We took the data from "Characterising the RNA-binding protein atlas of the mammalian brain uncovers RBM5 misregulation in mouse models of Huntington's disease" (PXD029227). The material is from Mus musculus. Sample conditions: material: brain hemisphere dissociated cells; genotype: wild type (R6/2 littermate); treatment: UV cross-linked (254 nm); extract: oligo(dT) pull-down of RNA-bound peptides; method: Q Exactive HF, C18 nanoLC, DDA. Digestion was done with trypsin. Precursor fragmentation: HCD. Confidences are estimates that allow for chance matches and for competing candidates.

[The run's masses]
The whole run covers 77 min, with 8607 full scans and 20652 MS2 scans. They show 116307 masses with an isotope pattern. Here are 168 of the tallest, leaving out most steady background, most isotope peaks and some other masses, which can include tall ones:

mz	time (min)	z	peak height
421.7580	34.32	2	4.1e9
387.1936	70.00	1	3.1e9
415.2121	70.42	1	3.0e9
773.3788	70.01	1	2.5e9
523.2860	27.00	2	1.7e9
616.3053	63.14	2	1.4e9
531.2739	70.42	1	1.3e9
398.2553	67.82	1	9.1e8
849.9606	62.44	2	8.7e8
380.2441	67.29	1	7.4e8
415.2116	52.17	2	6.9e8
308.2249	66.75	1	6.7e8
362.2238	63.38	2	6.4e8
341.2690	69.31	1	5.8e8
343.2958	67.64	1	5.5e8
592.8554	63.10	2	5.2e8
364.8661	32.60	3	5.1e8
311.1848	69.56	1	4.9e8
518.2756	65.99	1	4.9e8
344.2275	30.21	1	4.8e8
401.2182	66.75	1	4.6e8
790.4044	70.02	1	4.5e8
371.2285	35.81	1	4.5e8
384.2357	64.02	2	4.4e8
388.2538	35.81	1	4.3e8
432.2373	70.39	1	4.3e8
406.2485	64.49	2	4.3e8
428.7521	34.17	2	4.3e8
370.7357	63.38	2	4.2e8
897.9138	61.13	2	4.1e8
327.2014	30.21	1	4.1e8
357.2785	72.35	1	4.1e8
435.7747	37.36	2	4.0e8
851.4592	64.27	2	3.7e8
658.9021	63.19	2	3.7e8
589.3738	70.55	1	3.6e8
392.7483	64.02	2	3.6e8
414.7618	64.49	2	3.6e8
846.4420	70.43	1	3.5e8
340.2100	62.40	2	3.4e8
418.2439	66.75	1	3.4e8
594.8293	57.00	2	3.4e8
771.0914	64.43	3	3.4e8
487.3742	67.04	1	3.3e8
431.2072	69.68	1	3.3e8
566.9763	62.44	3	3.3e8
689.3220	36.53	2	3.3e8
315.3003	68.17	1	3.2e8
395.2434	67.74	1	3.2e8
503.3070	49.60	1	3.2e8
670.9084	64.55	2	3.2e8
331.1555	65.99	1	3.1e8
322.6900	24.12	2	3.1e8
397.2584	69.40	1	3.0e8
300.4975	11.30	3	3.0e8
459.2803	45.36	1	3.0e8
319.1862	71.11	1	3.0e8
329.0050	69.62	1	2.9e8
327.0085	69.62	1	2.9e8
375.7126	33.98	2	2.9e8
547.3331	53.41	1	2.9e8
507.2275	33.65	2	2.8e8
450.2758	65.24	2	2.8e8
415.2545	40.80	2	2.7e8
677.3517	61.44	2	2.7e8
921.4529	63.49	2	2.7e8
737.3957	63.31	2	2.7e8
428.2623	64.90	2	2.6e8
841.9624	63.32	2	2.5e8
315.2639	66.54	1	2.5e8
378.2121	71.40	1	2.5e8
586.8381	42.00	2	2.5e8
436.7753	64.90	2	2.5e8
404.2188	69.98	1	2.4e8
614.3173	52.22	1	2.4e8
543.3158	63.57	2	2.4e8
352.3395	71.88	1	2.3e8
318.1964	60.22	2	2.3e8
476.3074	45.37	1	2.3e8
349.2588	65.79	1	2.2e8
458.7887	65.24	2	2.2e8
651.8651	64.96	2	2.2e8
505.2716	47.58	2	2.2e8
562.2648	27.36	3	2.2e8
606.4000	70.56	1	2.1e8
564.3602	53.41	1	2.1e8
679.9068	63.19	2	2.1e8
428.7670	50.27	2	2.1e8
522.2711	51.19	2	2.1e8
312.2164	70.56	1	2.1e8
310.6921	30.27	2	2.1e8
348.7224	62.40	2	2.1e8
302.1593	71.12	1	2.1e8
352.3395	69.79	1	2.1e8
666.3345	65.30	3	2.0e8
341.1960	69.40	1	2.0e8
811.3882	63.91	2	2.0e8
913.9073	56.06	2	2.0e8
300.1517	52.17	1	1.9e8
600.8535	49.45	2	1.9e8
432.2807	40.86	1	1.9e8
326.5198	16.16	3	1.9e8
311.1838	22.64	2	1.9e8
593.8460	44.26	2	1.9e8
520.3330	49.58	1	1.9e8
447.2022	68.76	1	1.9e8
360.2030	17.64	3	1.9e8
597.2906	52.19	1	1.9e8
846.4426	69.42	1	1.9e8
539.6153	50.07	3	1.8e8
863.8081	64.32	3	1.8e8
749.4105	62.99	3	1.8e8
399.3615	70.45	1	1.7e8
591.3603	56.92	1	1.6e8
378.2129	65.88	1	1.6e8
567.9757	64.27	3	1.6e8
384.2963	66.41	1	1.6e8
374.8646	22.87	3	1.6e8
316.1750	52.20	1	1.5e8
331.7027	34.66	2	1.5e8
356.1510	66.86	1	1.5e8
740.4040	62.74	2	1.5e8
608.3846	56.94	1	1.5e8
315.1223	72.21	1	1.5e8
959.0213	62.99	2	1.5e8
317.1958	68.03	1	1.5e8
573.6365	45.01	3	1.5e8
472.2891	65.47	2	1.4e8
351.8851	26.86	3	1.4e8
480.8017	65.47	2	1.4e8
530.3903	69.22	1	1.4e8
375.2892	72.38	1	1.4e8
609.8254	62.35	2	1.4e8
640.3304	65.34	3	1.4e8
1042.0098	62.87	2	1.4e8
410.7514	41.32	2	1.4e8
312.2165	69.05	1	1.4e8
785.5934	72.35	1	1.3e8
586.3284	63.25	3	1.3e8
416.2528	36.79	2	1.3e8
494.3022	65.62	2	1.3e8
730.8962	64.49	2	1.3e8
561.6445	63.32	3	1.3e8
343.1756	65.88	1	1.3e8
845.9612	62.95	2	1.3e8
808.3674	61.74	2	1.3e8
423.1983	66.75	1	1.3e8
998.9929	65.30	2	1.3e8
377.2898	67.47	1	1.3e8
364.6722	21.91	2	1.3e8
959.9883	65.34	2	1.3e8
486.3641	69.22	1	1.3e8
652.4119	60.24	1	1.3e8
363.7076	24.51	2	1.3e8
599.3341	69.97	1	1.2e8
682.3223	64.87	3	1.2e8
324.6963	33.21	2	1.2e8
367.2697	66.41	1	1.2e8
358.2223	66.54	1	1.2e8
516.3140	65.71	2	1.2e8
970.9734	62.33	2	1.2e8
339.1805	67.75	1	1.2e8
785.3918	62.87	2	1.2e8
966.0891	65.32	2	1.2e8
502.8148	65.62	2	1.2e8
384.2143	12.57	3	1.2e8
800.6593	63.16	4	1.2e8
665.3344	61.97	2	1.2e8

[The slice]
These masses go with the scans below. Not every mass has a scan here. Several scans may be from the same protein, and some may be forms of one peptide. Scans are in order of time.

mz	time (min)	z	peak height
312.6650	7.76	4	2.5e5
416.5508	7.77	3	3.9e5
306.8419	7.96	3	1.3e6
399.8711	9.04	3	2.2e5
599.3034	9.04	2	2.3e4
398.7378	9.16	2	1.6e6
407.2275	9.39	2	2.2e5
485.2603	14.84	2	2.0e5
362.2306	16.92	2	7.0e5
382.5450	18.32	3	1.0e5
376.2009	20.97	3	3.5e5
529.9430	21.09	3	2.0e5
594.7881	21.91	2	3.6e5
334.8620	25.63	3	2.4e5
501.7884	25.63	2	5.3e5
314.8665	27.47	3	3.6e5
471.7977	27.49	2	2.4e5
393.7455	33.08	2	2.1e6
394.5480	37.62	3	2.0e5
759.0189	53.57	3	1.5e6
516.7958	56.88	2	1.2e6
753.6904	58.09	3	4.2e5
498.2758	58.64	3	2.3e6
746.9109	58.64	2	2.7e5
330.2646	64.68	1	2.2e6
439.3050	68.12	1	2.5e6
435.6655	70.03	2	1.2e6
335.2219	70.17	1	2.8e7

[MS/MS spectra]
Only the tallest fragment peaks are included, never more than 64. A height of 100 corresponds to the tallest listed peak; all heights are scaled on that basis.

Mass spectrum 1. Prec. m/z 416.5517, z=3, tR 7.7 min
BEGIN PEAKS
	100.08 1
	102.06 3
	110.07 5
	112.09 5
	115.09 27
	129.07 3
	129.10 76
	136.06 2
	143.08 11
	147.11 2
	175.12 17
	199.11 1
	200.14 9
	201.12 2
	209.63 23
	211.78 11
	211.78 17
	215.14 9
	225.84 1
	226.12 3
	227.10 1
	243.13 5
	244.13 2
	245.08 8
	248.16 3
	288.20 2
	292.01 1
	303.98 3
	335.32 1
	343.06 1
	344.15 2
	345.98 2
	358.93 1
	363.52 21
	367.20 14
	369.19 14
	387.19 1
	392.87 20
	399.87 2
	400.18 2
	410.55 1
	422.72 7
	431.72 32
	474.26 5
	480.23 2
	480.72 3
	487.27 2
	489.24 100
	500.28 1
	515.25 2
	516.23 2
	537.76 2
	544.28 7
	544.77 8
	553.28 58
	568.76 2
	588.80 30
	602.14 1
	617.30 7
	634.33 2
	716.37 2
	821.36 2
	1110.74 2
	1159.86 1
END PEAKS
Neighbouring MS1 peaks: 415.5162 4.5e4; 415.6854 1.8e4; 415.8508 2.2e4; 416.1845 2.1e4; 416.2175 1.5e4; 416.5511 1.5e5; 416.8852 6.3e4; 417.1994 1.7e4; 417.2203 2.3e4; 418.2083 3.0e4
Top candidate: AAKDEVSESRR 99%
Source protein: Neurofilament light polypeptide (Nefl, P08551)
Assigned peaks: 489.24 = y(8)++, 553.28 = y(9)++, 431.72 = y(7)++, 588.80 = y(10)++, 115.09 = a(2)+, 209.63 = y(3)++, 392.87 = y(10)+++, 175.12 = y(1)+, 367.20 = y(6)++, 369.19 = y(9)+++, 143.08 = b(2)+, 200.14 = int(AK), 544.77 = y(9)-NH3++, 245.08 = int(DE), 422.72 = y(7)-H2O++, 544.28 = y(9)-H2O++, 617.30 = y(5)-NH3+, 112.09 = imm(R-NH3), 480.72 = y(8)-NH3++, 102.06 = imm(E), 480.23 = y(8)-H2O++, 244.13 = int(KD), 344.15 = int(DEV), 515.25 = b(5)+, 716.37 = y(6)-NH3+, 634.33 = y(5)+, 410.55 = prec-H2O+++

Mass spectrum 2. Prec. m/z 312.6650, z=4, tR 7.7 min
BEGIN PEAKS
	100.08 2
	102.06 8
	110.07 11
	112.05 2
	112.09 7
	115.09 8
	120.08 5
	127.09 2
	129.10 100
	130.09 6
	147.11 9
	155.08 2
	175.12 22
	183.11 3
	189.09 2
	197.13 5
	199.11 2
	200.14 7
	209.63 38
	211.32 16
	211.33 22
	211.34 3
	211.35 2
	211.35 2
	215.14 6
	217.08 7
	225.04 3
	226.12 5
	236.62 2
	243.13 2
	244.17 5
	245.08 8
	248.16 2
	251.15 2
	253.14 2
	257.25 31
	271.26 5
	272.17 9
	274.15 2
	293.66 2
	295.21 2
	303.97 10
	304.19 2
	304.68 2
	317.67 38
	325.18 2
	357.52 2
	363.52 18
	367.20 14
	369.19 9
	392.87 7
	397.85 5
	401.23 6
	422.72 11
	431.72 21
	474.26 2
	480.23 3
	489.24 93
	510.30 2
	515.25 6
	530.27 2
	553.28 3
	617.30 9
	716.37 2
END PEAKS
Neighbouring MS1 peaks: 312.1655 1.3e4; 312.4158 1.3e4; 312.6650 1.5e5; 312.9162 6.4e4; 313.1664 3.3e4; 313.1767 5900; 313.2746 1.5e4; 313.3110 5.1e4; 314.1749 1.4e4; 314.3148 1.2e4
The same neutral mass as scan 1, in a different charge state and at about the same time. Recurring here: scan 1's y(1)+, y(3)++, y(6)++, y(7)++, y(8)++, y(9)++, y(9)+++ and y(10)+++.
Top candidate: AAKDEVSESRR 99%
Source protein: Neurofilament light polypeptide (Nefl, P08551)
Assigned peaks: 489.24 = y(8)++, 317.67 = y(5)++, 209.63 = y(3)++, 175.12 = y(1)+, 431.72 = y(7)++, 367.20 = y(6)++, 422.72 = y(7)-H2O++, 369.19 = y(9)+++, 617.30 = y(5)-NH3+, 115.09 = a(2)+, 245.08 = int(DE), 102.06 = imm(E), 217.08 = int(SE), 392.87 = y(10)+++, 112.09 = imm(R-NH3), 200.14 = int(AK), 515.25 = b(5)+, 401.23 = y(3)-NH3+, 553.28 = y(9)++, 480.23 = y(8)-H2O++, 274.15 = y(4)++, 530.27 = y(4)-NH3+, 127.09 = b(3)-H2O++, 716.37 = y(6)-NH3+, 189.09 = int(SE-CO)

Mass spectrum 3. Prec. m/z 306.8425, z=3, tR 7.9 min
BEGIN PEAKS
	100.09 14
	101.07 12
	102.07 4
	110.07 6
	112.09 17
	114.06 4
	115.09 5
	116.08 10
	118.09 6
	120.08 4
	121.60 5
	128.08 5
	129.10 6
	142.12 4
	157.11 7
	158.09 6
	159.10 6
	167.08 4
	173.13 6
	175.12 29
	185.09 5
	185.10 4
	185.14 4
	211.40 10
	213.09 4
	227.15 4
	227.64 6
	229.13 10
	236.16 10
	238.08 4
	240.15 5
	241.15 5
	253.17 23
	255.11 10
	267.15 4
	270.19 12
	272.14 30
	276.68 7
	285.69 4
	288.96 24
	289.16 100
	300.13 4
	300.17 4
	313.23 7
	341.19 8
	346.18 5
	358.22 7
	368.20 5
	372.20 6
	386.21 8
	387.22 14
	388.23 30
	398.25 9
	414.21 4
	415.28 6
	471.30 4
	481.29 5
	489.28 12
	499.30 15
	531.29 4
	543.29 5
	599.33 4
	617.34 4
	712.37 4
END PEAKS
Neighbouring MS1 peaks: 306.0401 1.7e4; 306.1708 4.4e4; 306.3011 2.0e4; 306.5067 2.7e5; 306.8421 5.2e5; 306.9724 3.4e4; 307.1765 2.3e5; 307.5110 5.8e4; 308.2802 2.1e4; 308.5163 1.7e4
Top candidate: RLQTASSR 60%
Source protein: GRAM domain-containing protein 4 (Gramd4, Q8CB44), if the peptide is right
Assigned peaks: 175.12 = y(1)+, 253.17 = b(2)-NH3+, 112.09 = imm(R-NH3), 499.30 = b(4)+, 270.19 = b(2)+, 101.07 = imm(Q), 398.25 = b(3)+, 157.11 = y(1)-H2O+, 158.09 = y(1)-NH3+, 241.15 = b(4)-H2O++, 481.29 = b(4)-H2O+, 471.30 = a(4)+

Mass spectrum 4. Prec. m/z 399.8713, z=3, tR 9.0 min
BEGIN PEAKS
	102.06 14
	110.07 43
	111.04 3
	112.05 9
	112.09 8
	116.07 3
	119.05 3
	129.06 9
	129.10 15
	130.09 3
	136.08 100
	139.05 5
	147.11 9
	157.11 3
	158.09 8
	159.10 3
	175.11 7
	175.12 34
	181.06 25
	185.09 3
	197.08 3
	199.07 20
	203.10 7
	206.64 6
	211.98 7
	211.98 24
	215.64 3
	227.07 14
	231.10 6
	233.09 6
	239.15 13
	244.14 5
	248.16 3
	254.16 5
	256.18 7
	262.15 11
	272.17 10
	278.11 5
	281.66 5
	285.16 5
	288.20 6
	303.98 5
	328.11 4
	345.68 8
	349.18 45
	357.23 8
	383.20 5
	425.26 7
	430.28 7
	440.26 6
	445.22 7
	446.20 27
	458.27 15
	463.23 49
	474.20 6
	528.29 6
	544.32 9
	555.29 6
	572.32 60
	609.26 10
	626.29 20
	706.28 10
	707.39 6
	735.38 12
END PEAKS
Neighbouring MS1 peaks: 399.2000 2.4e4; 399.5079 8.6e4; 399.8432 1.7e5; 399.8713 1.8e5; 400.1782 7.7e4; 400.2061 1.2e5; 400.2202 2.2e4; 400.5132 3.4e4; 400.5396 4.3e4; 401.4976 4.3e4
Top candidate: AR[Dimethyl]TTNYNSSR 90%
Source protein: Polyadenylate-binding protein 2 (Pabpn1, Q8CCS6)
Assigned peaks: 136.08 = imm(Y), 572.32 = b(5)+, 463.23 = y(4)+, 349.18 = y(3)+, 175.12 = y(1)+, 446.20 = y(4)-NH3+, 626.29 = y(5)+, 458.27 = b(4)+, 239.15 = b(2)-NH3+, 735.38 = b(6)+, 262.15 = y(2)+, 609.26 = y(5)-NH3+, 544.32 = a(5)+, 112.09 = imm(R-NH3), 357.23 = b(3)+, 158.09 = y(1)-NH3+, 445.22 = y(4)-H2O+, 256.18 = b(2)+, 430.28 = a(4)+, 203.10 = int(TT), 175.11 = int(TT-CO), 440.26 = b(4)-H2O+, 707.39 = a(6)+, 555.29 = b(5)-NH3+, 244.14 = y(2)-H2O+, 278.11 = int(NY), 185.09 = int(TT-H2O), 157.11 = y(1)-H2O+

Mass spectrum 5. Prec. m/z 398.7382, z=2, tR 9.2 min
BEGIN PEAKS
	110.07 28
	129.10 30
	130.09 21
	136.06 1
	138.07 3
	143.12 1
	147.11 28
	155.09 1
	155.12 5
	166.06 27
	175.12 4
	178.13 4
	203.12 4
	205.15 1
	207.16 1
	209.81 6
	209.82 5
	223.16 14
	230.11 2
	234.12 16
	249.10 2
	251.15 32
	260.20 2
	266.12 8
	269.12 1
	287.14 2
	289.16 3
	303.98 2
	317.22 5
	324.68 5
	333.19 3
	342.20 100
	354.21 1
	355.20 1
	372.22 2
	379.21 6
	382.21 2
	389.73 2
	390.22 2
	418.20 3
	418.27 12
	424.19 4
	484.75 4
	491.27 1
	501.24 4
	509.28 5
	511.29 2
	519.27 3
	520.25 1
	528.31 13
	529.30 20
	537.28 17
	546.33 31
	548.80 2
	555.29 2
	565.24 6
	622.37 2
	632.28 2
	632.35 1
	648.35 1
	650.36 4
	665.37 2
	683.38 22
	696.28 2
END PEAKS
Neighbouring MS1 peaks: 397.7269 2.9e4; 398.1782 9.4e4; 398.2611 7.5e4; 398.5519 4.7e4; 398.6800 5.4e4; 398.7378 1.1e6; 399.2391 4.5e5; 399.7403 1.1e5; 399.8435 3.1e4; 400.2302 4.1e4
Top candidate: IHQTGLK 99%
Source protein: Regulator of nonsense transcripts 1 (Upf1, Q9EPU0)
Assigned peaks: 342.20 = y(6)++, 251.15 = b(2)+, 546.33 = y(5)+, 129.10 = y(1)-H2O+, 110.07 = imm(H), 147.11 = y(1)+, 683.38 = y(6)+, 130.09 = y(1)-NH3+, 529.30 = y(5)-NH3+, 537.28 = b(5)+, 223.16 = a(2)+, 528.31 = y(5)-H2O+, 418.27 = y(4)+, 266.12 = int(HQ), 379.21 = b(3)+, 317.22 = y(3)+, 509.28 = a(5)+, 650.36 = b(6)+, 424.19 = int(HQTG), 519.27 = b(5)-H2O+, 333.19 = y(6)-H2O++, 622.37 = a(6)+, 260.20 = y(2)+, 287.14 = int(QTG), 230.11 = int(QT), 665.37 = y(6)-H2O+, 389.73 = prec-H2O++, 390.22 = prec-NH3++, 269.12 = int(QTG-H2O), 520.25 = b(5)-NH3+, 632.35 = b(6)-H2O+

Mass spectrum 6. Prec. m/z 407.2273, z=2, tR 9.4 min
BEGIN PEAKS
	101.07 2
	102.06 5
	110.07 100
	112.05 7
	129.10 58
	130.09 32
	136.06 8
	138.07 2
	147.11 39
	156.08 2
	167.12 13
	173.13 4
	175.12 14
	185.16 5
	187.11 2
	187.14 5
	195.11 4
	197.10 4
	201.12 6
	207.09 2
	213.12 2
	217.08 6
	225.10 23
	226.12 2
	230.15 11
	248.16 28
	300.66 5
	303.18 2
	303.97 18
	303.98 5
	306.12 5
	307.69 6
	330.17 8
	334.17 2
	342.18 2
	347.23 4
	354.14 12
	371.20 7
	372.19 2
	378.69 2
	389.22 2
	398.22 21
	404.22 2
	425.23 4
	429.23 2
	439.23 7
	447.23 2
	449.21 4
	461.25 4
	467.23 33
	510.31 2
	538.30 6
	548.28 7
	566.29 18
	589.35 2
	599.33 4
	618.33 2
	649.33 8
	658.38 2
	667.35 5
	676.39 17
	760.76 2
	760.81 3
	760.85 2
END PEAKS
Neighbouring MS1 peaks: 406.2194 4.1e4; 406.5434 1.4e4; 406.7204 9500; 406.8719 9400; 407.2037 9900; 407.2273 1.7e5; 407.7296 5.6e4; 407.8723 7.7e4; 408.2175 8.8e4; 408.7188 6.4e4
Top candidate: HSELVTK 99%
Source protein: Ciliary rootlet coiled-coil protein 2 (Crocc2, F6XLV1)
Assigned peaks: 110.07 = imm(H), 129.10 = y(1)-H2O+, 147.11 = y(1)+, 467.23 = b(4)+, 130.09 = y(1)-NH3+, 248.16 = y(2)+, 225.10 = b(2)+, 398.22 = prec-H2O++, 566.29 = b(5)+, 676.39 = y(6)+, 354.14 = b(3)+, 230.15 = y(2)-H2O+, 330.17 = int(SEL), 649.33 = b(6)-H2O+, 548.28 = b(5)-H2O+, 439.23 = a(4)+, 538.30 = a(5)+, 217.08 = int(SE), 201.12 = int(VT), 102.06 = imm(E), 667.35 = b(6)+, 449.21 = b(4)-H2O+, 347.23 = y(3)+, 197.10 = a(2)+, 173.13 = int(VT-CO), 589.35 = y(5)+, 207.09 = b(2)-H2O+, 429.23 = int(SELV), 334.17 = b(6)++, 658.38 = y(6)-H2O+

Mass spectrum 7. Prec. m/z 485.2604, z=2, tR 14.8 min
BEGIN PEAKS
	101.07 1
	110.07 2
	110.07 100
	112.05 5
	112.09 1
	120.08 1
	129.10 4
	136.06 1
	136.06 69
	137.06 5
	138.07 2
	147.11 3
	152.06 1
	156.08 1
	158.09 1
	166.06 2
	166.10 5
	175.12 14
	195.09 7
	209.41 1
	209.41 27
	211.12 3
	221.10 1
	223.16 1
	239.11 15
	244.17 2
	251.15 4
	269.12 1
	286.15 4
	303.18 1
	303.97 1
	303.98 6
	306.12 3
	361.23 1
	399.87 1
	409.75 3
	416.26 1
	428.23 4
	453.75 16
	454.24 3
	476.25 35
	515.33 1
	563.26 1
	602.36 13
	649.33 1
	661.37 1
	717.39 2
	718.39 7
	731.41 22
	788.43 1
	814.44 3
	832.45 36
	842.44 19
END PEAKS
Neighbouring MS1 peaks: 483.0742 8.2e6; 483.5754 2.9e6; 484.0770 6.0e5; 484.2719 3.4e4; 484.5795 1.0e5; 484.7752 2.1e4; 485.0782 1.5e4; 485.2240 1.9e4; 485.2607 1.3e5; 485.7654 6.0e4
Top candidate: HTESVLQR 99%
Source protein: Putative ribosome-binding factor A, mitochondrial (Rbfa, Q6P3B9)
Assigned peaks: 110.07 = imm(H), 832.45 = y(7)+, 476.25 = prec-H2O++, 731.41 = y(6)+, 239.11 = b(2)+, 175.12 = y(1)+, 602.36 = y(5)+, 286.15 = y(2)-NH3+, 211.12 = a(2)+, 814.44 = y(7)-H2O+, 112.09 = imm(R-NH3), 101.07 = imm(Q), 303.18 = y(2)+, 221.10 = b(2)-H2O+, 158.09 = y(1)-NH3+, 649.33 = b(6)-H2O+, 515.33 = y(4)+, 416.26 = y(3)+

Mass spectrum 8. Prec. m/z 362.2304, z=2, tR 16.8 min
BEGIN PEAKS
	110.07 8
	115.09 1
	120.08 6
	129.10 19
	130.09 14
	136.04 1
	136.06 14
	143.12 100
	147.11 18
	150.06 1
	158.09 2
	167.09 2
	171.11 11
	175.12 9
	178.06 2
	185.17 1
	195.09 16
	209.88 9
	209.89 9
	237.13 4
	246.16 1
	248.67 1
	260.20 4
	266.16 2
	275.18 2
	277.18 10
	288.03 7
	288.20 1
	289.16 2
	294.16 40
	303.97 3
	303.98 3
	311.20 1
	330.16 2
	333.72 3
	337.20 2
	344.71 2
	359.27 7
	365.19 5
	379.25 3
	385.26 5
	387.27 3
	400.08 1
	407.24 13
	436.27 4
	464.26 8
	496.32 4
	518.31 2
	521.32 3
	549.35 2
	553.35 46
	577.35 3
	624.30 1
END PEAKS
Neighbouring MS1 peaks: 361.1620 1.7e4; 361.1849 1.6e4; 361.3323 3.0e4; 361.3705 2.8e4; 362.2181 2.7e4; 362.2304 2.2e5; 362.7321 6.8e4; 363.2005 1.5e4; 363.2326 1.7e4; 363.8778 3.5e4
Top candidate: GIGHVIK 99%
Source protein: Regulator of nonsense transcripts 1 (Upf1, Q9EPU0)
Assigned peaks: 143.12 = a(2)+, 553.35 = y(5)+, 294.16 = int(GHV), 129.10 = y(1)-H2O+, 147.11 = y(1)+, 195.09 = int(GH), 130.09 = y(1)-NH3+, 407.24 = int(IGHV), 171.11 = b(2)+, 277.18 = y(5)++, 464.26 = b(5)+, 110.07 = imm(H), 359.27 = y(3)+, 365.19 = b(4)+, 237.13 = int(HV), 260.20 = y(2)+, 496.32 = y(4)+, 436.27 = a(5)+, 577.35 = b(6)+, 333.72 = y(6)++, 167.09 = int(GH-CO), 337.20 = a(4)+, 549.35 = a(6)+, 248.67 = y(4)++

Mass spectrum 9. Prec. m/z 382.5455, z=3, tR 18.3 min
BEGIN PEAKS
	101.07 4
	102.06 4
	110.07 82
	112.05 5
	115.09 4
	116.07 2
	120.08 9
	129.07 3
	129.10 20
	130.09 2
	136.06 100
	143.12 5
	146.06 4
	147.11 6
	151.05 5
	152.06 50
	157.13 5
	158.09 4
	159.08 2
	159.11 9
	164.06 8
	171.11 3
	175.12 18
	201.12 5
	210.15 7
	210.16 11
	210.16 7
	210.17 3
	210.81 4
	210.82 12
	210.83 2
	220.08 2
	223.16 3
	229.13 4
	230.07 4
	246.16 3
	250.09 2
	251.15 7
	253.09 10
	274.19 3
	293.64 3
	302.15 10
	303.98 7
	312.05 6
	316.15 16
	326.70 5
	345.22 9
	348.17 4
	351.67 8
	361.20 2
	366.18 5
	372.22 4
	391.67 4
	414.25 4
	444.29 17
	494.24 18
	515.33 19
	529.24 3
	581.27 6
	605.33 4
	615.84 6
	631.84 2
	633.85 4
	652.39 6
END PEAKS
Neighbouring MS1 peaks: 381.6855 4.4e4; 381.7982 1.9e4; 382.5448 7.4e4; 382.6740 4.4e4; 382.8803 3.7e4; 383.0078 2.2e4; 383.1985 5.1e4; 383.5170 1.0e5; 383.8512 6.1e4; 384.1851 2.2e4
Top candidate: HDLQHAVVAR 99%
Source protein: Contactin-associated protein-like 2 (Cntnap2, Q9CPW0)
Assigned peaks: 110.07 = imm(H), 515.33 = y(5)+, 175.12 = y(1)+, 494.24 = b(4)+, 444.29 = y(4)+, 316.15 = b(5)++, 253.09 = b(2)+, 345.22 = y(3)+, 351.67 = b(6)++, 652.39 = y(6)+, 326.70 = y(6)++, 366.18 = b(3)+, 229.13 = y(2)-NH3+, 101.07 = imm(Q), 158.09 = y(1)-NH3+, 348.17 = b(3)-H2O+, 246.16 = y(2)+

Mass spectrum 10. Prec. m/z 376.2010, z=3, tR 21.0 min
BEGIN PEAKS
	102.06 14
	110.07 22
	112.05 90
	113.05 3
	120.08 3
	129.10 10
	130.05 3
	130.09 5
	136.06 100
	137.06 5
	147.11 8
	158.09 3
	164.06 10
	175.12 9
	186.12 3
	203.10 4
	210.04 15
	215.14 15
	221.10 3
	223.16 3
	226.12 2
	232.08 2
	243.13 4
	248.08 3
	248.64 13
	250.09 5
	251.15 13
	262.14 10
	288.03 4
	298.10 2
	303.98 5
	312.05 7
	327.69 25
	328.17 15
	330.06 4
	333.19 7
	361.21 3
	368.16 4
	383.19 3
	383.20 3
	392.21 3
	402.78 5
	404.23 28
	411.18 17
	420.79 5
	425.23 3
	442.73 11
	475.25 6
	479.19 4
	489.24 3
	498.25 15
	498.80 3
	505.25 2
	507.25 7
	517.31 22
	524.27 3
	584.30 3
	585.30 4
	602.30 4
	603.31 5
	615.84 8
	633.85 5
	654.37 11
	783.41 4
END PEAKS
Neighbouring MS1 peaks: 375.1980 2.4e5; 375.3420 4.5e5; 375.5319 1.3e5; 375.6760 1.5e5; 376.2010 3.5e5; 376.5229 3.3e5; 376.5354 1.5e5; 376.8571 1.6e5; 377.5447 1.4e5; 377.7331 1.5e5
Top candidate: LETEHLASAR 99%
Source protein: Ciliary rootlet coiled-coil protein 2 (Crocc2, F6XLV1)
Assigned peaks: 404.23 = y(4)+, 327.69 = y(6)++, 517.31 = y(5)+, 110.07 = imm(H), 215.14 = a(2)+, 498.25 = y(9)-H2O++, 102.06 = imm(E), 654.37 = y(6)+, 442.73 = y(8)++, 175.12 = y(1)+, 507.25 = y(9)++, 333.19 = y(3)+, 368.16 = int(TEH), 783.41 = y(7)+, 243.13 = b(2)+, 392.21 = y(7)++, 158.09 = y(1)-NH3+, 383.20 = y(7)-H2O++

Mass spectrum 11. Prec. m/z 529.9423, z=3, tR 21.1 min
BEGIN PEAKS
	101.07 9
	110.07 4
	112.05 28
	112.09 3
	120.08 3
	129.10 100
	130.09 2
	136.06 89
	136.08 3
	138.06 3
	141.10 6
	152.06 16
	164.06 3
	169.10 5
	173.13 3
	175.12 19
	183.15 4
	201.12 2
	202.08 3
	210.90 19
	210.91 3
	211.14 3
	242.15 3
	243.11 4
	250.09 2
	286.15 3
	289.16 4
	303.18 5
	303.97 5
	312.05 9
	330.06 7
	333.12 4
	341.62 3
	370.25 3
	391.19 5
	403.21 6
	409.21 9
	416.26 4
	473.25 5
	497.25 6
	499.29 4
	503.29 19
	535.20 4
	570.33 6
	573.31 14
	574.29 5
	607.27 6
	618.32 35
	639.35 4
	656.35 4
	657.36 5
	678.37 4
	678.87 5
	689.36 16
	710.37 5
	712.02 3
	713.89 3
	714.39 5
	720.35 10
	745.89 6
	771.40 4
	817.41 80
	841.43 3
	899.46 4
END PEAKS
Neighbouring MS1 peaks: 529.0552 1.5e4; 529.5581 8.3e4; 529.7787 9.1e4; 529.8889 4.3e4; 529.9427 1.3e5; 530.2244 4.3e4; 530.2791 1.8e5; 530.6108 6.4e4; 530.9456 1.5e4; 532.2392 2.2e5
Top candidate: KLQEASNQADSLQR 99%
Source protein: Ciliary rootlet coiled-coil protein 2 (Crocc2, F6XLV1)
Assigned peaks: 618.32 = y(5)+, 503.29 = y(4)+, 175.12 = y(1)+, 689.36 = y(6)+, 101.07 = imm(Q), 570.33 = b(5)+, 303.18 = y(2)+, 657.36 = b(6)+, 416.26 = y(3)+, 499.29 = b(4)+, 771.40 = b(7)+, 639.35 = b(6)-H2O+, 899.46 = b(8)+, 112.09 = imm(R-NH3), 370.25 = b(3)+, 286.15 = y(2)-NH3+

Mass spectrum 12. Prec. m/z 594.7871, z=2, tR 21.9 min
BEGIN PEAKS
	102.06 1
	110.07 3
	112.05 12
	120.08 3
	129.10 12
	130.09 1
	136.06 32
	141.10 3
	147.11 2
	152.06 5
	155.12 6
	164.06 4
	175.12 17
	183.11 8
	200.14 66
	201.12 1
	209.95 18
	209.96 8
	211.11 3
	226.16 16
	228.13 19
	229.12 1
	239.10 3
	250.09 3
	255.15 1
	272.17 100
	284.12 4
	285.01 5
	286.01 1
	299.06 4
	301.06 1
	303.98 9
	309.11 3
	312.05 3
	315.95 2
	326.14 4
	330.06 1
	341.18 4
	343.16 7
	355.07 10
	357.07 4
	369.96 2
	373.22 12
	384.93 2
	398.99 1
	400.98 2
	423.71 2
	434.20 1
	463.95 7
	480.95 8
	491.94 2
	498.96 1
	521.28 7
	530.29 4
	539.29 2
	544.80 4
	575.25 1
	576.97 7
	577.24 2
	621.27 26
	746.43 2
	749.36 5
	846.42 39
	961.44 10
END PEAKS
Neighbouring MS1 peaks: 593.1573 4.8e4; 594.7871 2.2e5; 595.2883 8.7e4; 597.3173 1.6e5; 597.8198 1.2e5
Top candidate: NIDPKPC[Trioxidation]TPR 90%
Source protein: DAZ-associated protein 1 (Dazap1, Q9JII5)
Assigned peaks: 272.17 = y(2)+, 200.14 = a(2)+, 846.42 = y(7)+, 621.27 = y(5)+, 228.13 = b(2)+, 175.12 = y(1)+, 226.16 = int(PK), 373.22 = y(3)+, 961.44 = y(8)+, 343.16 = b(3)+, 749.36 = y(6)+, 341.18 = int(DPK), 326.14 = b(3)-NH3+, 211.11 = b(2)-NH3+, 423.71 = y(7)++, 229.12 = int(ID), 201.12 = int(ID-CO), 575.25 = int(PKPC[Trioxidation]T), 255.15 = y(2)-NH3+

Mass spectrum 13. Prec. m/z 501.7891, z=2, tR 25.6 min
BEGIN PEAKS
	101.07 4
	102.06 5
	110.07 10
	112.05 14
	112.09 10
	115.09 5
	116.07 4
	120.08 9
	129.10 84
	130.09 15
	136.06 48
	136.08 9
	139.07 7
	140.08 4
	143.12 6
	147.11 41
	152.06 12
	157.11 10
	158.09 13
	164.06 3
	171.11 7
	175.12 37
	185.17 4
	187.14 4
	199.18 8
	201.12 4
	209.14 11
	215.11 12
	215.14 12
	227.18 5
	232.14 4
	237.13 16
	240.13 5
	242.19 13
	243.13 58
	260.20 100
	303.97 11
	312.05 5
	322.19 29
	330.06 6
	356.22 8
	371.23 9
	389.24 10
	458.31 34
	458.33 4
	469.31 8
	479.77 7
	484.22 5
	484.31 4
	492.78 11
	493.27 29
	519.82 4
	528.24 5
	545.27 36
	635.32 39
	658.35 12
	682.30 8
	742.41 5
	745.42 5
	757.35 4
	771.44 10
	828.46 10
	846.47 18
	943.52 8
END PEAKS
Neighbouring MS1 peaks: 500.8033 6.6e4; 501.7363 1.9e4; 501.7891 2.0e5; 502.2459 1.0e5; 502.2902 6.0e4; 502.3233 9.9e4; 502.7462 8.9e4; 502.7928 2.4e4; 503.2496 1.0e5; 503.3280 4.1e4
Top candidate: RTATDLIGR 99%
Source protein: WD repeat-containing protein 7 (Wdr7, Q920I9)
Assigned peaks: 175.12 = y(1)+, 545.27 = b(5)+, 458.31 = y(4)+, 493.27 = prec-NH3++, 846.47 = y(8)+, 158.09 = y(1)-NH3+, 215.11 = y(2)-NH3+, 658.35 = b(6)+, 492.78 = prec-H2O++, 828.46 = b(8)+, 112.09 = imm(R-NH3), 157.11 = y(1)-H2O+, 771.44 = b(7)+, 528.24 = b(5)-NH3+, 745.42 = y(7)+, 232.14 = y(2)+

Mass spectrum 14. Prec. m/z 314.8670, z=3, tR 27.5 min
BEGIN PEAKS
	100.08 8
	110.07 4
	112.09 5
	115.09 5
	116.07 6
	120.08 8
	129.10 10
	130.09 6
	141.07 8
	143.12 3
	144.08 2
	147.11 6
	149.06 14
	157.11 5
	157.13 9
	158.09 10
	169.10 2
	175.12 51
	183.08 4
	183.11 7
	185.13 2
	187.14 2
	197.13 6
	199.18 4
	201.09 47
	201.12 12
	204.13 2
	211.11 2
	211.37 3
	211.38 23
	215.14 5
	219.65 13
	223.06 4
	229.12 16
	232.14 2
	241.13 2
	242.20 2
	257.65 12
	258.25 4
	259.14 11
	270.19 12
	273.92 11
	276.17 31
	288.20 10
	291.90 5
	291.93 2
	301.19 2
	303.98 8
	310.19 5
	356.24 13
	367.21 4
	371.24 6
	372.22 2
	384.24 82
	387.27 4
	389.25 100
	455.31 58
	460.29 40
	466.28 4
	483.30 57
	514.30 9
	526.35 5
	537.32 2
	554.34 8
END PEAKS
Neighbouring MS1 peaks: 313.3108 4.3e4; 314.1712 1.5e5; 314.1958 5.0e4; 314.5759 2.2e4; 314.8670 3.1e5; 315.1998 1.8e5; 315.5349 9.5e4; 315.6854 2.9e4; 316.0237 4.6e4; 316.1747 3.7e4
Top candidate: RLNVALTR 99%
Source protein: Regulator of nonsense transcripts 1 (Upf1, Q9EPU0) (or a close relative)
Assigned peaks: 389.25 = y(3)+, 384.24 = b(3)+, 455.31 = a(4)+, 483.30 = b(4)+, 175.12 = y(1)+, 460.29 = y(4)+, 276.17 = y(2)+, 356.24 = a(3)+, 270.19 = b(2)+, 259.14 = y(2)-NH3+, 158.09 = y(1)-NH3+, 157.13 = int(AL-CO), 554.34 = b(5)+, 197.13 = int(LT-H2O), 371.24 = y(3)-H2O+, 112.09 = imm(R-NH3), 215.14 = int(LT), 526.35 = a(5)+, 157.11 = y(1)-H2O+, 466.28 = b(4)-NH3+, 367.21 = b(3)-NH3+, 242.20 = a(2)+, 187.14 = int(LT-CO), 372.22 = y(3)-NH3+, 537.32 = b(5)-NH3+, 185.13 = int(AL)

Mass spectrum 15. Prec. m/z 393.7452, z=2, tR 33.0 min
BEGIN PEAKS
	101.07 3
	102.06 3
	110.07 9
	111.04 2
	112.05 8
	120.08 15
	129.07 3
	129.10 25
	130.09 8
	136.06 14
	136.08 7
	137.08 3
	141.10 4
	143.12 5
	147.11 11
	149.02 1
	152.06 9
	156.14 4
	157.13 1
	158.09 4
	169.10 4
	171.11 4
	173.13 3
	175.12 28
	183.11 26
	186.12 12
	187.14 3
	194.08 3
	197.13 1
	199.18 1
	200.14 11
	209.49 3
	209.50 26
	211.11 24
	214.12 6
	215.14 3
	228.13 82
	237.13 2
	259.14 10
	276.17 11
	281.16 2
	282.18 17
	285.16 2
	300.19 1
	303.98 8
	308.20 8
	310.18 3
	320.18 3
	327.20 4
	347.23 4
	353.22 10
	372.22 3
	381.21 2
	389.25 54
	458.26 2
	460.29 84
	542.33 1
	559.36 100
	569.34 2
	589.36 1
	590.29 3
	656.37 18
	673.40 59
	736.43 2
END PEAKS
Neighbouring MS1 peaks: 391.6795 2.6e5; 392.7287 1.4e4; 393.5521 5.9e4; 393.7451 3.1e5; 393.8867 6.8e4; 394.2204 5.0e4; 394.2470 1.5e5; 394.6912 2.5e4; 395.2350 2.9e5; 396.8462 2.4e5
Against scan 14, the neutral mass is about 156.10 Da lighter. Shared peaks include that scan's y(1)+, y(2)+, y(3)+ and y(4)+. Moved by the same mass: scan 14's b(3)+ to 228.13 (b(2)+ here), b(4)+ to 327.20 (b(3)+ here).
Top candidate: LNVALTR 99%
Source protein: Regulator of nonsense transcripts 1 (Upf1, Q9EPU0) (or a close relative)
Assigned peaks: 559.36 = y(5)+, 460.29 = y(4)+, 228.13 = b(2)+, 673.40 = y(6)+, 389.25 = y(3)+, 175.12 = y(1)+, 211.11 = b(2)-NH3+, 656.37 = y(6)-NH3+, 186.12 = int(NV-CO), 276.17 = y(2)+, 200.14 = a(2)+, 259.14 = y(2)-NH3+, 214.12 = int(NV), 143.12 = int(VA-CO), 327.20 = b(3)+, 158.09 = y(1)-NH3+, 171.11 = int(VA), 372.22 = y(3)-NH3+, 215.14 = int(LT), 310.18 = b(3)-NH3+, 187.14 = int(LT-CO), 381.21 = b(4)-NH3+, 285.16 = int(NVA), 542.33 = y(5)-NH3+, 197.13 = int(LT-H2O)

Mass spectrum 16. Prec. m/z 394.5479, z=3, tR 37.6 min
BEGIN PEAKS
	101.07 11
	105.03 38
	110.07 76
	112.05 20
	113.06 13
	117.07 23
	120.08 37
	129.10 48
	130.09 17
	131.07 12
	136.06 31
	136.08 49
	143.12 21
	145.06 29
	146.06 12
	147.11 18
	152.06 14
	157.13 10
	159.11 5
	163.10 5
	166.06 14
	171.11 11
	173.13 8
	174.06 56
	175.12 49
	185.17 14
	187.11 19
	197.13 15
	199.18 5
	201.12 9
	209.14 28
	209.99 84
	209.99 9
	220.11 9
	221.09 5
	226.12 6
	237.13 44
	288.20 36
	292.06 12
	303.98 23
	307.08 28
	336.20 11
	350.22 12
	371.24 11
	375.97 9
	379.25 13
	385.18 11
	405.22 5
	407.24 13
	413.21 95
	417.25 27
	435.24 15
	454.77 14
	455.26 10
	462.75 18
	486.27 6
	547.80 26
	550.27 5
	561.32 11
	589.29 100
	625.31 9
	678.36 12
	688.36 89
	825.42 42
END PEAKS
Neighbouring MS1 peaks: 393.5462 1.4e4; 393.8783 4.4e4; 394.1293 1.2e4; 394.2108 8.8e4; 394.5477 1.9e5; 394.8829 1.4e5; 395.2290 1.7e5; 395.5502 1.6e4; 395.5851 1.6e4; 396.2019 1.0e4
Top candidate: SGLVHVGDELR 99%
Source protein: MAGUK p55 subfamily member 3 (Mpp3, O88910)
Assigned peaks: 589.29 = y(5)+, 413.21 = y(7)++, 688.36 = y(6)+, 110.07 = imm(H), 175.12 = y(1)+, 825.42 = y(7)+, 288.20 = y(2)+, 145.06 = b(2)+, 417.25 = y(3)+, 547.80 = y(10)++, 117.07 = a(2)+, 462.75 = y(8)++, 407.24 = int(GLVH), 350.22 = int(LVH), 336.20 = int(VHV)

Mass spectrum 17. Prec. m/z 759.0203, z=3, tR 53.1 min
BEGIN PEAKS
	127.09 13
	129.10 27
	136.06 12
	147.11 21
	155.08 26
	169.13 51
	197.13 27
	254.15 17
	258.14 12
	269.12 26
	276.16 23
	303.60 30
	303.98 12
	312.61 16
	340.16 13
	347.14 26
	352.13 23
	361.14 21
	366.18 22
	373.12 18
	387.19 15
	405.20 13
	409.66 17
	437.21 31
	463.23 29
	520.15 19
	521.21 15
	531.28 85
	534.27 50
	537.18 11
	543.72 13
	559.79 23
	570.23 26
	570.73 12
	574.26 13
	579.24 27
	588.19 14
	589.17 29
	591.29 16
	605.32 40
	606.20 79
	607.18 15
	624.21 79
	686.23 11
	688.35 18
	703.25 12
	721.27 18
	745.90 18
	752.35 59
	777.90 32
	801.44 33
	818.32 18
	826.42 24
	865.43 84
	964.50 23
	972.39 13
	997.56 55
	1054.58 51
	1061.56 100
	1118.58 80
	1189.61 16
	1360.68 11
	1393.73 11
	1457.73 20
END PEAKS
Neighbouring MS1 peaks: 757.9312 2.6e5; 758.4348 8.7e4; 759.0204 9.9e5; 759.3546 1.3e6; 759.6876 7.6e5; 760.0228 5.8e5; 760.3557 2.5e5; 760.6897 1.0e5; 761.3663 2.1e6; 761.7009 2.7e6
Top candidate: QMNM[Dioxidation]SPPPGNAGPVIM[Oxidation]SLEEK 50%; alternatively QM[Dioxidation]NMSPPPGNAGPVIM[Oxidation]SLEEK 40%
Source protein: Polyadenylate-binding protein 2 (Pabpn1, Q8CCS6)
Assigned peaks (best match): 1061.56 = y(9)+, 531.28 = y(9)++, 865.43 = y(7)+, 1118.58 = y(10)+, 624.21 = b(5)+, 606.20 = b(5)-H2O+, 752.35 = y(6)+, 997.56 = y(9)-CH4SO+, 169.13 = int(PV-CO), 1054.58 = y(10)-CH4SO+, 534.27 = int(PPPGNA), 605.32 = y(5)+, 801.44 = y(7)-CH4SO+, 777.90 = y(15)++, 437.21 = int(PPGNA), 463.23 = int(PPPGN), 197.13 = int(PV), 129.10 = y(1)-H2O+, 269.12 = int(PGN), 155.08 = int(PG), 826.42 = y(16)++, 964.50 = y(8)+, 276.16 = y(2)+, 559.79 = y(10)++, 366.18 = int(PPGN), 147.11 = y(1)+, 1457.73 = y(14)+, 520.15 = b(4)-NH3+, 818.32 = b(7)+, 745.90 = y(15)-CH4SO++, 688.35 = y(6)-CH4SO+, 721.27 = b(6)+, 254.15 = int(GPV), 1189.61 = y(11)+, 607.18 = b(5)-NH3+, 387.19 = y(3)-H2O+, 972.39 = b(9)+, 127.09 = int(PG-CO), 405.20 = y(3)+, 340.16 = int(PGNA), 703.25 = b(6)-H2O+, 258.14 = y(2)-H2O+, 1360.68 = y(13)+, 1393.73 = y(14)-CH4SO+, 537.18 = b(4)+

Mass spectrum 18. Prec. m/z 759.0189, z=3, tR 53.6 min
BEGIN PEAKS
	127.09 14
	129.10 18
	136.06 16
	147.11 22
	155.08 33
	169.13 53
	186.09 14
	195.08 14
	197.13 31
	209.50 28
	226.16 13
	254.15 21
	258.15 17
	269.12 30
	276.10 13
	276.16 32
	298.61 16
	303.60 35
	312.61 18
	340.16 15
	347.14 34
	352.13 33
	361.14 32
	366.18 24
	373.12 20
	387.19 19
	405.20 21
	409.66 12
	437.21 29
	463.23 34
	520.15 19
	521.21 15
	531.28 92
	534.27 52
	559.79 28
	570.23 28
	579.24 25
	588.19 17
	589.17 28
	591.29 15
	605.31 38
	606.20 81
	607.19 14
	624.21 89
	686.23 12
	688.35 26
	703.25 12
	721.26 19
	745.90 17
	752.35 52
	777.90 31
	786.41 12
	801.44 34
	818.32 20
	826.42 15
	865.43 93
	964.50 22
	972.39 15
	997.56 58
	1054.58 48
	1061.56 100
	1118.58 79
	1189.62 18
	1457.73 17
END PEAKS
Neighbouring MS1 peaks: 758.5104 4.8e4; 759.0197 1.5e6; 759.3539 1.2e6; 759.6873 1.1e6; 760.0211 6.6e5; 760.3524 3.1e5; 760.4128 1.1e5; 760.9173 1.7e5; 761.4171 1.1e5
Top candidate: QMNM[Dioxidation]SPPPGNAGPVIM[Oxidation]SLEEK 55%; alternatively QM[Dioxidation]NMSPPPGNAGPVIM[Oxidation]SLEEK 35%
Source protein: Polyadenylate-binding protein 2 (Pabpn1, Q8CCS6)
Assigned peaks (best match): 1061.56 = y(9)+, 865.43 = y(7)+, 531.28 = y(9)++, 624.21 = b(5)+, 606.20 = b(5)-H2O+, 1118.58 = y(10)+, 997.56 = y(9)-CH4SO+, 169.13 = int(PV-CO), 752.35 = y(6)+, 534.27 = int(PPPGNA), 1054.58 = y(10)-CH4SO+, 605.31 = y(5)+, 463.23 = int(PPPGN), 801.44 = y(7)-CH4SO+, 155.08 = int(PG), 276.16 = y(2)+, 197.13 = int(PV), 777.90 = y(15)++, 269.12 = int(PGN), 437.21 = int(PPGNA), 559.79 = y(10)++, 688.35 = y(6)-CH4SO+, 366.18 = int(PPGN), 147.11 = y(1)+, 964.50 = y(8)+, 405.20 = y(3)+, 254.15 = int(GPV), 818.32 = b(7)+, 721.26 = b(6)+, 520.15 = b(4)-NH3+, 387.19 = y(3)-H2O+, 129.10 = y(1)-H2O+, 1189.62 = y(11)+, 1457.73 = y(14)+, 745.90 = y(15)-CH4SO++, 258.15 = y(2)-H2O+, 340.16 = int(PGNA), 826.42 = y(16)++, 972.39 = b(9)+, 607.19 = b(5)-NH3+, 186.09 = int(NA), 127.09 = int(PG-CO), 703.25 = b(6)-H2O+

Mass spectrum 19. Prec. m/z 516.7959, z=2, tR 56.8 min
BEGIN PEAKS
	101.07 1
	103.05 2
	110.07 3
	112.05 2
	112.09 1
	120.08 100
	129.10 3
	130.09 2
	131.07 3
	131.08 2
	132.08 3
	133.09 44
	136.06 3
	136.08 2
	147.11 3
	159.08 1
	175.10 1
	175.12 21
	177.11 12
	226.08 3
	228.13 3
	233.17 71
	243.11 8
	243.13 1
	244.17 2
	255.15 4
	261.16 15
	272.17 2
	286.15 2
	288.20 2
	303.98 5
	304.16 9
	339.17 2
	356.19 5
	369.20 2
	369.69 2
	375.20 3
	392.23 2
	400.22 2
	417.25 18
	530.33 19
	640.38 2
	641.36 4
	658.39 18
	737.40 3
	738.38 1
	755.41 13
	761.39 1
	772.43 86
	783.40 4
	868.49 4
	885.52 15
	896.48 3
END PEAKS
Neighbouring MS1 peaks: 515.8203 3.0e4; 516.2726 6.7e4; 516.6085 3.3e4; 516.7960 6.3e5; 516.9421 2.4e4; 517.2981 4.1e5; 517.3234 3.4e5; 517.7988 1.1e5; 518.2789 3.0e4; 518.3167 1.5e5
Top candidate: FLNQLLER 99%
Source protein: Rho guanine nucleotide exchange factor 2 (Arhgef2, Q60875)
Assigned peaks: 120.08 = imm(F), 772.43 = y(6)+, 233.17 = a(2)+, 175.12 = y(1)+, 530.33 = y(4)+, 417.25 = y(3)+, 658.39 = y(5)+, 885.52 = y(7)+, 261.16 = b(2)+, 755.41 = y(6)-NH3+, 304.16 = y(2)+, 243.11 = int(NQ), 356.19 = int(LNQ), 641.36 = y(5)-NH3+, 868.49 = y(7)-NH3+, 228.13 = int(LN), 375.20 = b(3)+, 640.38 = y(5)-H2O+, 400.22 = y(3)-NH3+, 286.15 = y(2)-H2O+, 112.09 = imm(R-NH3), 101.07 = imm(Q), 243.13 = int(LE)

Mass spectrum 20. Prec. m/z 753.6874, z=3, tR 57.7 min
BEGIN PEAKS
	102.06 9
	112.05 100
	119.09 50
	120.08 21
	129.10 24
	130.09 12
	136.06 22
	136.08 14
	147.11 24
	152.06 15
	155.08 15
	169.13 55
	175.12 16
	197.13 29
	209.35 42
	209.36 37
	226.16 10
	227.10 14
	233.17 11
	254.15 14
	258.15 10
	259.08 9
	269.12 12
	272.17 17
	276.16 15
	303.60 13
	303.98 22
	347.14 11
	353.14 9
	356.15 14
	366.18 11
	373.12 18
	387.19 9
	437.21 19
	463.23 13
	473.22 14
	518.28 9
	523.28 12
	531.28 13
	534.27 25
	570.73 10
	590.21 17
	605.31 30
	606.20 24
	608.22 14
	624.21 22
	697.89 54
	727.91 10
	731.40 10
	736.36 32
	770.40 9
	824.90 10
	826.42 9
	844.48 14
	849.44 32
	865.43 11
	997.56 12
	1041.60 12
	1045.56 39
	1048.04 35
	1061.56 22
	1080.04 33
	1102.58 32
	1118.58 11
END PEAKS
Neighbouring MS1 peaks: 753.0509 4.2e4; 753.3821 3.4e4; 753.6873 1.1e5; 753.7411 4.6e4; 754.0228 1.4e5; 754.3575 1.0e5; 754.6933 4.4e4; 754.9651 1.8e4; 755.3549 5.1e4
Top candidate: QM[Oxidation]NM[Oxidation]SPPPGNAGPVIMSLEEK 80%; alternatively QM[Oxidation]NMSPPPGNAGPVIM[Oxidation]SLEEK 5%
Source protein: Polyadenylate-binding protein 2 (Pabpn1, Q8CCS6)
Assigned peaks (best match): 1045.56 = y(9)+, 1102.58 = y(10)+, 849.44 = y(7)+, 736.36 = y(6)+, 605.31 = y(5)+, 534.27 = int(PPPGNA), 606.20 = b(5)-H2O+, 129.10 = y(1)-H2O+, 147.11 = y(1)+, 624.21 = b(5)+, 437.21 = int(PPGNA), 373.12 = b(3)-NH3+, 276.16 = y(2)+, 254.15 = int(GPV), 463.23 = int(PPPGN), 523.28 = y(9)++, 130.09 = y(1)-NH3+, 269.12 = int(PGN), 366.18 = int(PPGN), 258.15 = y(2)-H2O+, 102.06 = imm(E), 259.08 = b(2)-NH3+, 518.28 = y(4)+, 387.19 = y(3)-H2O+

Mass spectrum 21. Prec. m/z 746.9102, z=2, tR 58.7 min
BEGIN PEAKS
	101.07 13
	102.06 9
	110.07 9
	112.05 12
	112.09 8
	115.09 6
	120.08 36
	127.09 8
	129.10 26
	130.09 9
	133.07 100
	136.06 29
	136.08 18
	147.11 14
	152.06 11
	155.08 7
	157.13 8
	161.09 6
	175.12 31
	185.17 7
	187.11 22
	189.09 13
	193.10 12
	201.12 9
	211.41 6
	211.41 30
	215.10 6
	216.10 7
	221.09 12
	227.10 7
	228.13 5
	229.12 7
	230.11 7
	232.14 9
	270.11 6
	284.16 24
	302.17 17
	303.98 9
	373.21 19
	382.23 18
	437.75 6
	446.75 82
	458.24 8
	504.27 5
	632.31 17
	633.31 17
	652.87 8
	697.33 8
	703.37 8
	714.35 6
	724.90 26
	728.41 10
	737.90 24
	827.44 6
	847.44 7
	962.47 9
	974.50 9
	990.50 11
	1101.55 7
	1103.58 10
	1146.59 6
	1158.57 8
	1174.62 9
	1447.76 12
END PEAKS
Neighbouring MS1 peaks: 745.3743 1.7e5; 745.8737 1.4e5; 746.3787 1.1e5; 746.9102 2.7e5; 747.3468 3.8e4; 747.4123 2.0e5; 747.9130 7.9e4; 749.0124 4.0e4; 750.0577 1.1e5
Top candidate: TSLALDESLFR[Dimethyl]GR 85%
Source protein: Polyadenylate-binding protein 2 (Pabpn1, Q8CCS6)
Assigned peaks: 446.75 = y(7)++, 120.08 = imm(F), 175.12 = y(1)+, 737.90 = prec-H2O++, 284.16 = b(3)-H2O+, 373.21 = b(4)+, 382.23 = y(6)++, 302.17 = b(3)+, 189.09 = b(2)+, 990.50 = y(8)-NH3+, 1103.58 = y(9)-NH3+, 102.06 = imm(E), 1174.62 = y(10)-NH3+, 232.14 = y(2)+, 112.09 = imm(R-NH3), 652.87 = y(11)++, 437.75 = y(7)-H2O++, 161.09 = a(2)+, 504.27 = y(8)++

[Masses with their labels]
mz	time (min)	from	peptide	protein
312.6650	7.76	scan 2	AAKDEVSESRR	Nefl
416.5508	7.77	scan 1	AAKDEVSESRR	Nefl
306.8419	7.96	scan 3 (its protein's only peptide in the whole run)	RLQTASSR (uncertain)	Gramd4, if the peptide is right (rests on one peptide)
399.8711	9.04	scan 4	AR[Dimethyl]TTNYNSSR	Pabpn1
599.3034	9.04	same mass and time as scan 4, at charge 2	AR[Dimethyl]TTNYNSSR	Pabpn1
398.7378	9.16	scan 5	IHQTGLK	Upf1
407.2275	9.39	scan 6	HSELVTK	Crocc2
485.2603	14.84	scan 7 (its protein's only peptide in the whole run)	HTESVLQR	Rbfa (rests on one peptide)
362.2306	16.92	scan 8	GIGHVIK	Upf1
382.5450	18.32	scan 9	HDLQHAVVAR	Cntnap2
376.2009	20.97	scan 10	LETEHLASAR	Crocc2
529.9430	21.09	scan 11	KLQEASNQADSLQR	Crocc2
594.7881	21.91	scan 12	NIDPKPC[Trioxidation]TPR	Dazap1
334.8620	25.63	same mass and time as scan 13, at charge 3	RTATDLIGR	Wdr7
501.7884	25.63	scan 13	RTATDLIGR	Wdr7
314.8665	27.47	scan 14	RLNVALTR	Upf1 (or a close relative)
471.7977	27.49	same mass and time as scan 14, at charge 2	RLNVALTR	Upf1 (or a close relative)
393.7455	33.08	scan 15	LNVALTR	Upf1 (or a close relative)
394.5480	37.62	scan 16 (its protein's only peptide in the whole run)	SGLVHVGDELR	Mpp3 (rests on one peptide)
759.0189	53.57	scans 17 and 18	QMNM[Dioxidation]SPPPGNAGPVIM[Oxidation]SLEEK (site uncertain)	Pabpn1
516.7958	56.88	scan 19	FLNQLLER	Arhgef2
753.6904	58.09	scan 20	QM[Oxidation]NM[Oxidation]SPPPGNAGPVIMSLEEK (site uncertain)	Pabpn1
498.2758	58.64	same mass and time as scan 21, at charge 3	TSLALDESLFR[Dimethyl]GR	Pabpn1
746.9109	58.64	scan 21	TSLALDESLFR[Dimethyl]GR	Pabpn1
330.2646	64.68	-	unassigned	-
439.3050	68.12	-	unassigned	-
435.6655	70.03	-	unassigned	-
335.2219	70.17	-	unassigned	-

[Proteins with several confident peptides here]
- Scans 4, 17, 18, 20 and 21: 3 peptides of Polyadenylate-binding protein 2 (Pabpn1, Q8CCS6). These scans cover residues 142-162, 224-236 and 264-273 of its 302 residues.
- Scans 5, 8, 14 and 15: 4 peptides of Regulator of nonsense transcripts 1 (Upf1, Q9EPU0). These scans cover residues 382-388, 540-546 and 864-871 of its 1124 residues. 2 of the peptides could also come from a close relative.
- Scans 6, 10 and 11: 3 peptides of Ciliary rootlet coiled-coil protein 2 (Crocc2, F6XLV1). These scans cover residues 796-802, 1280-1293 and 1478-1487 of its 1638 residues.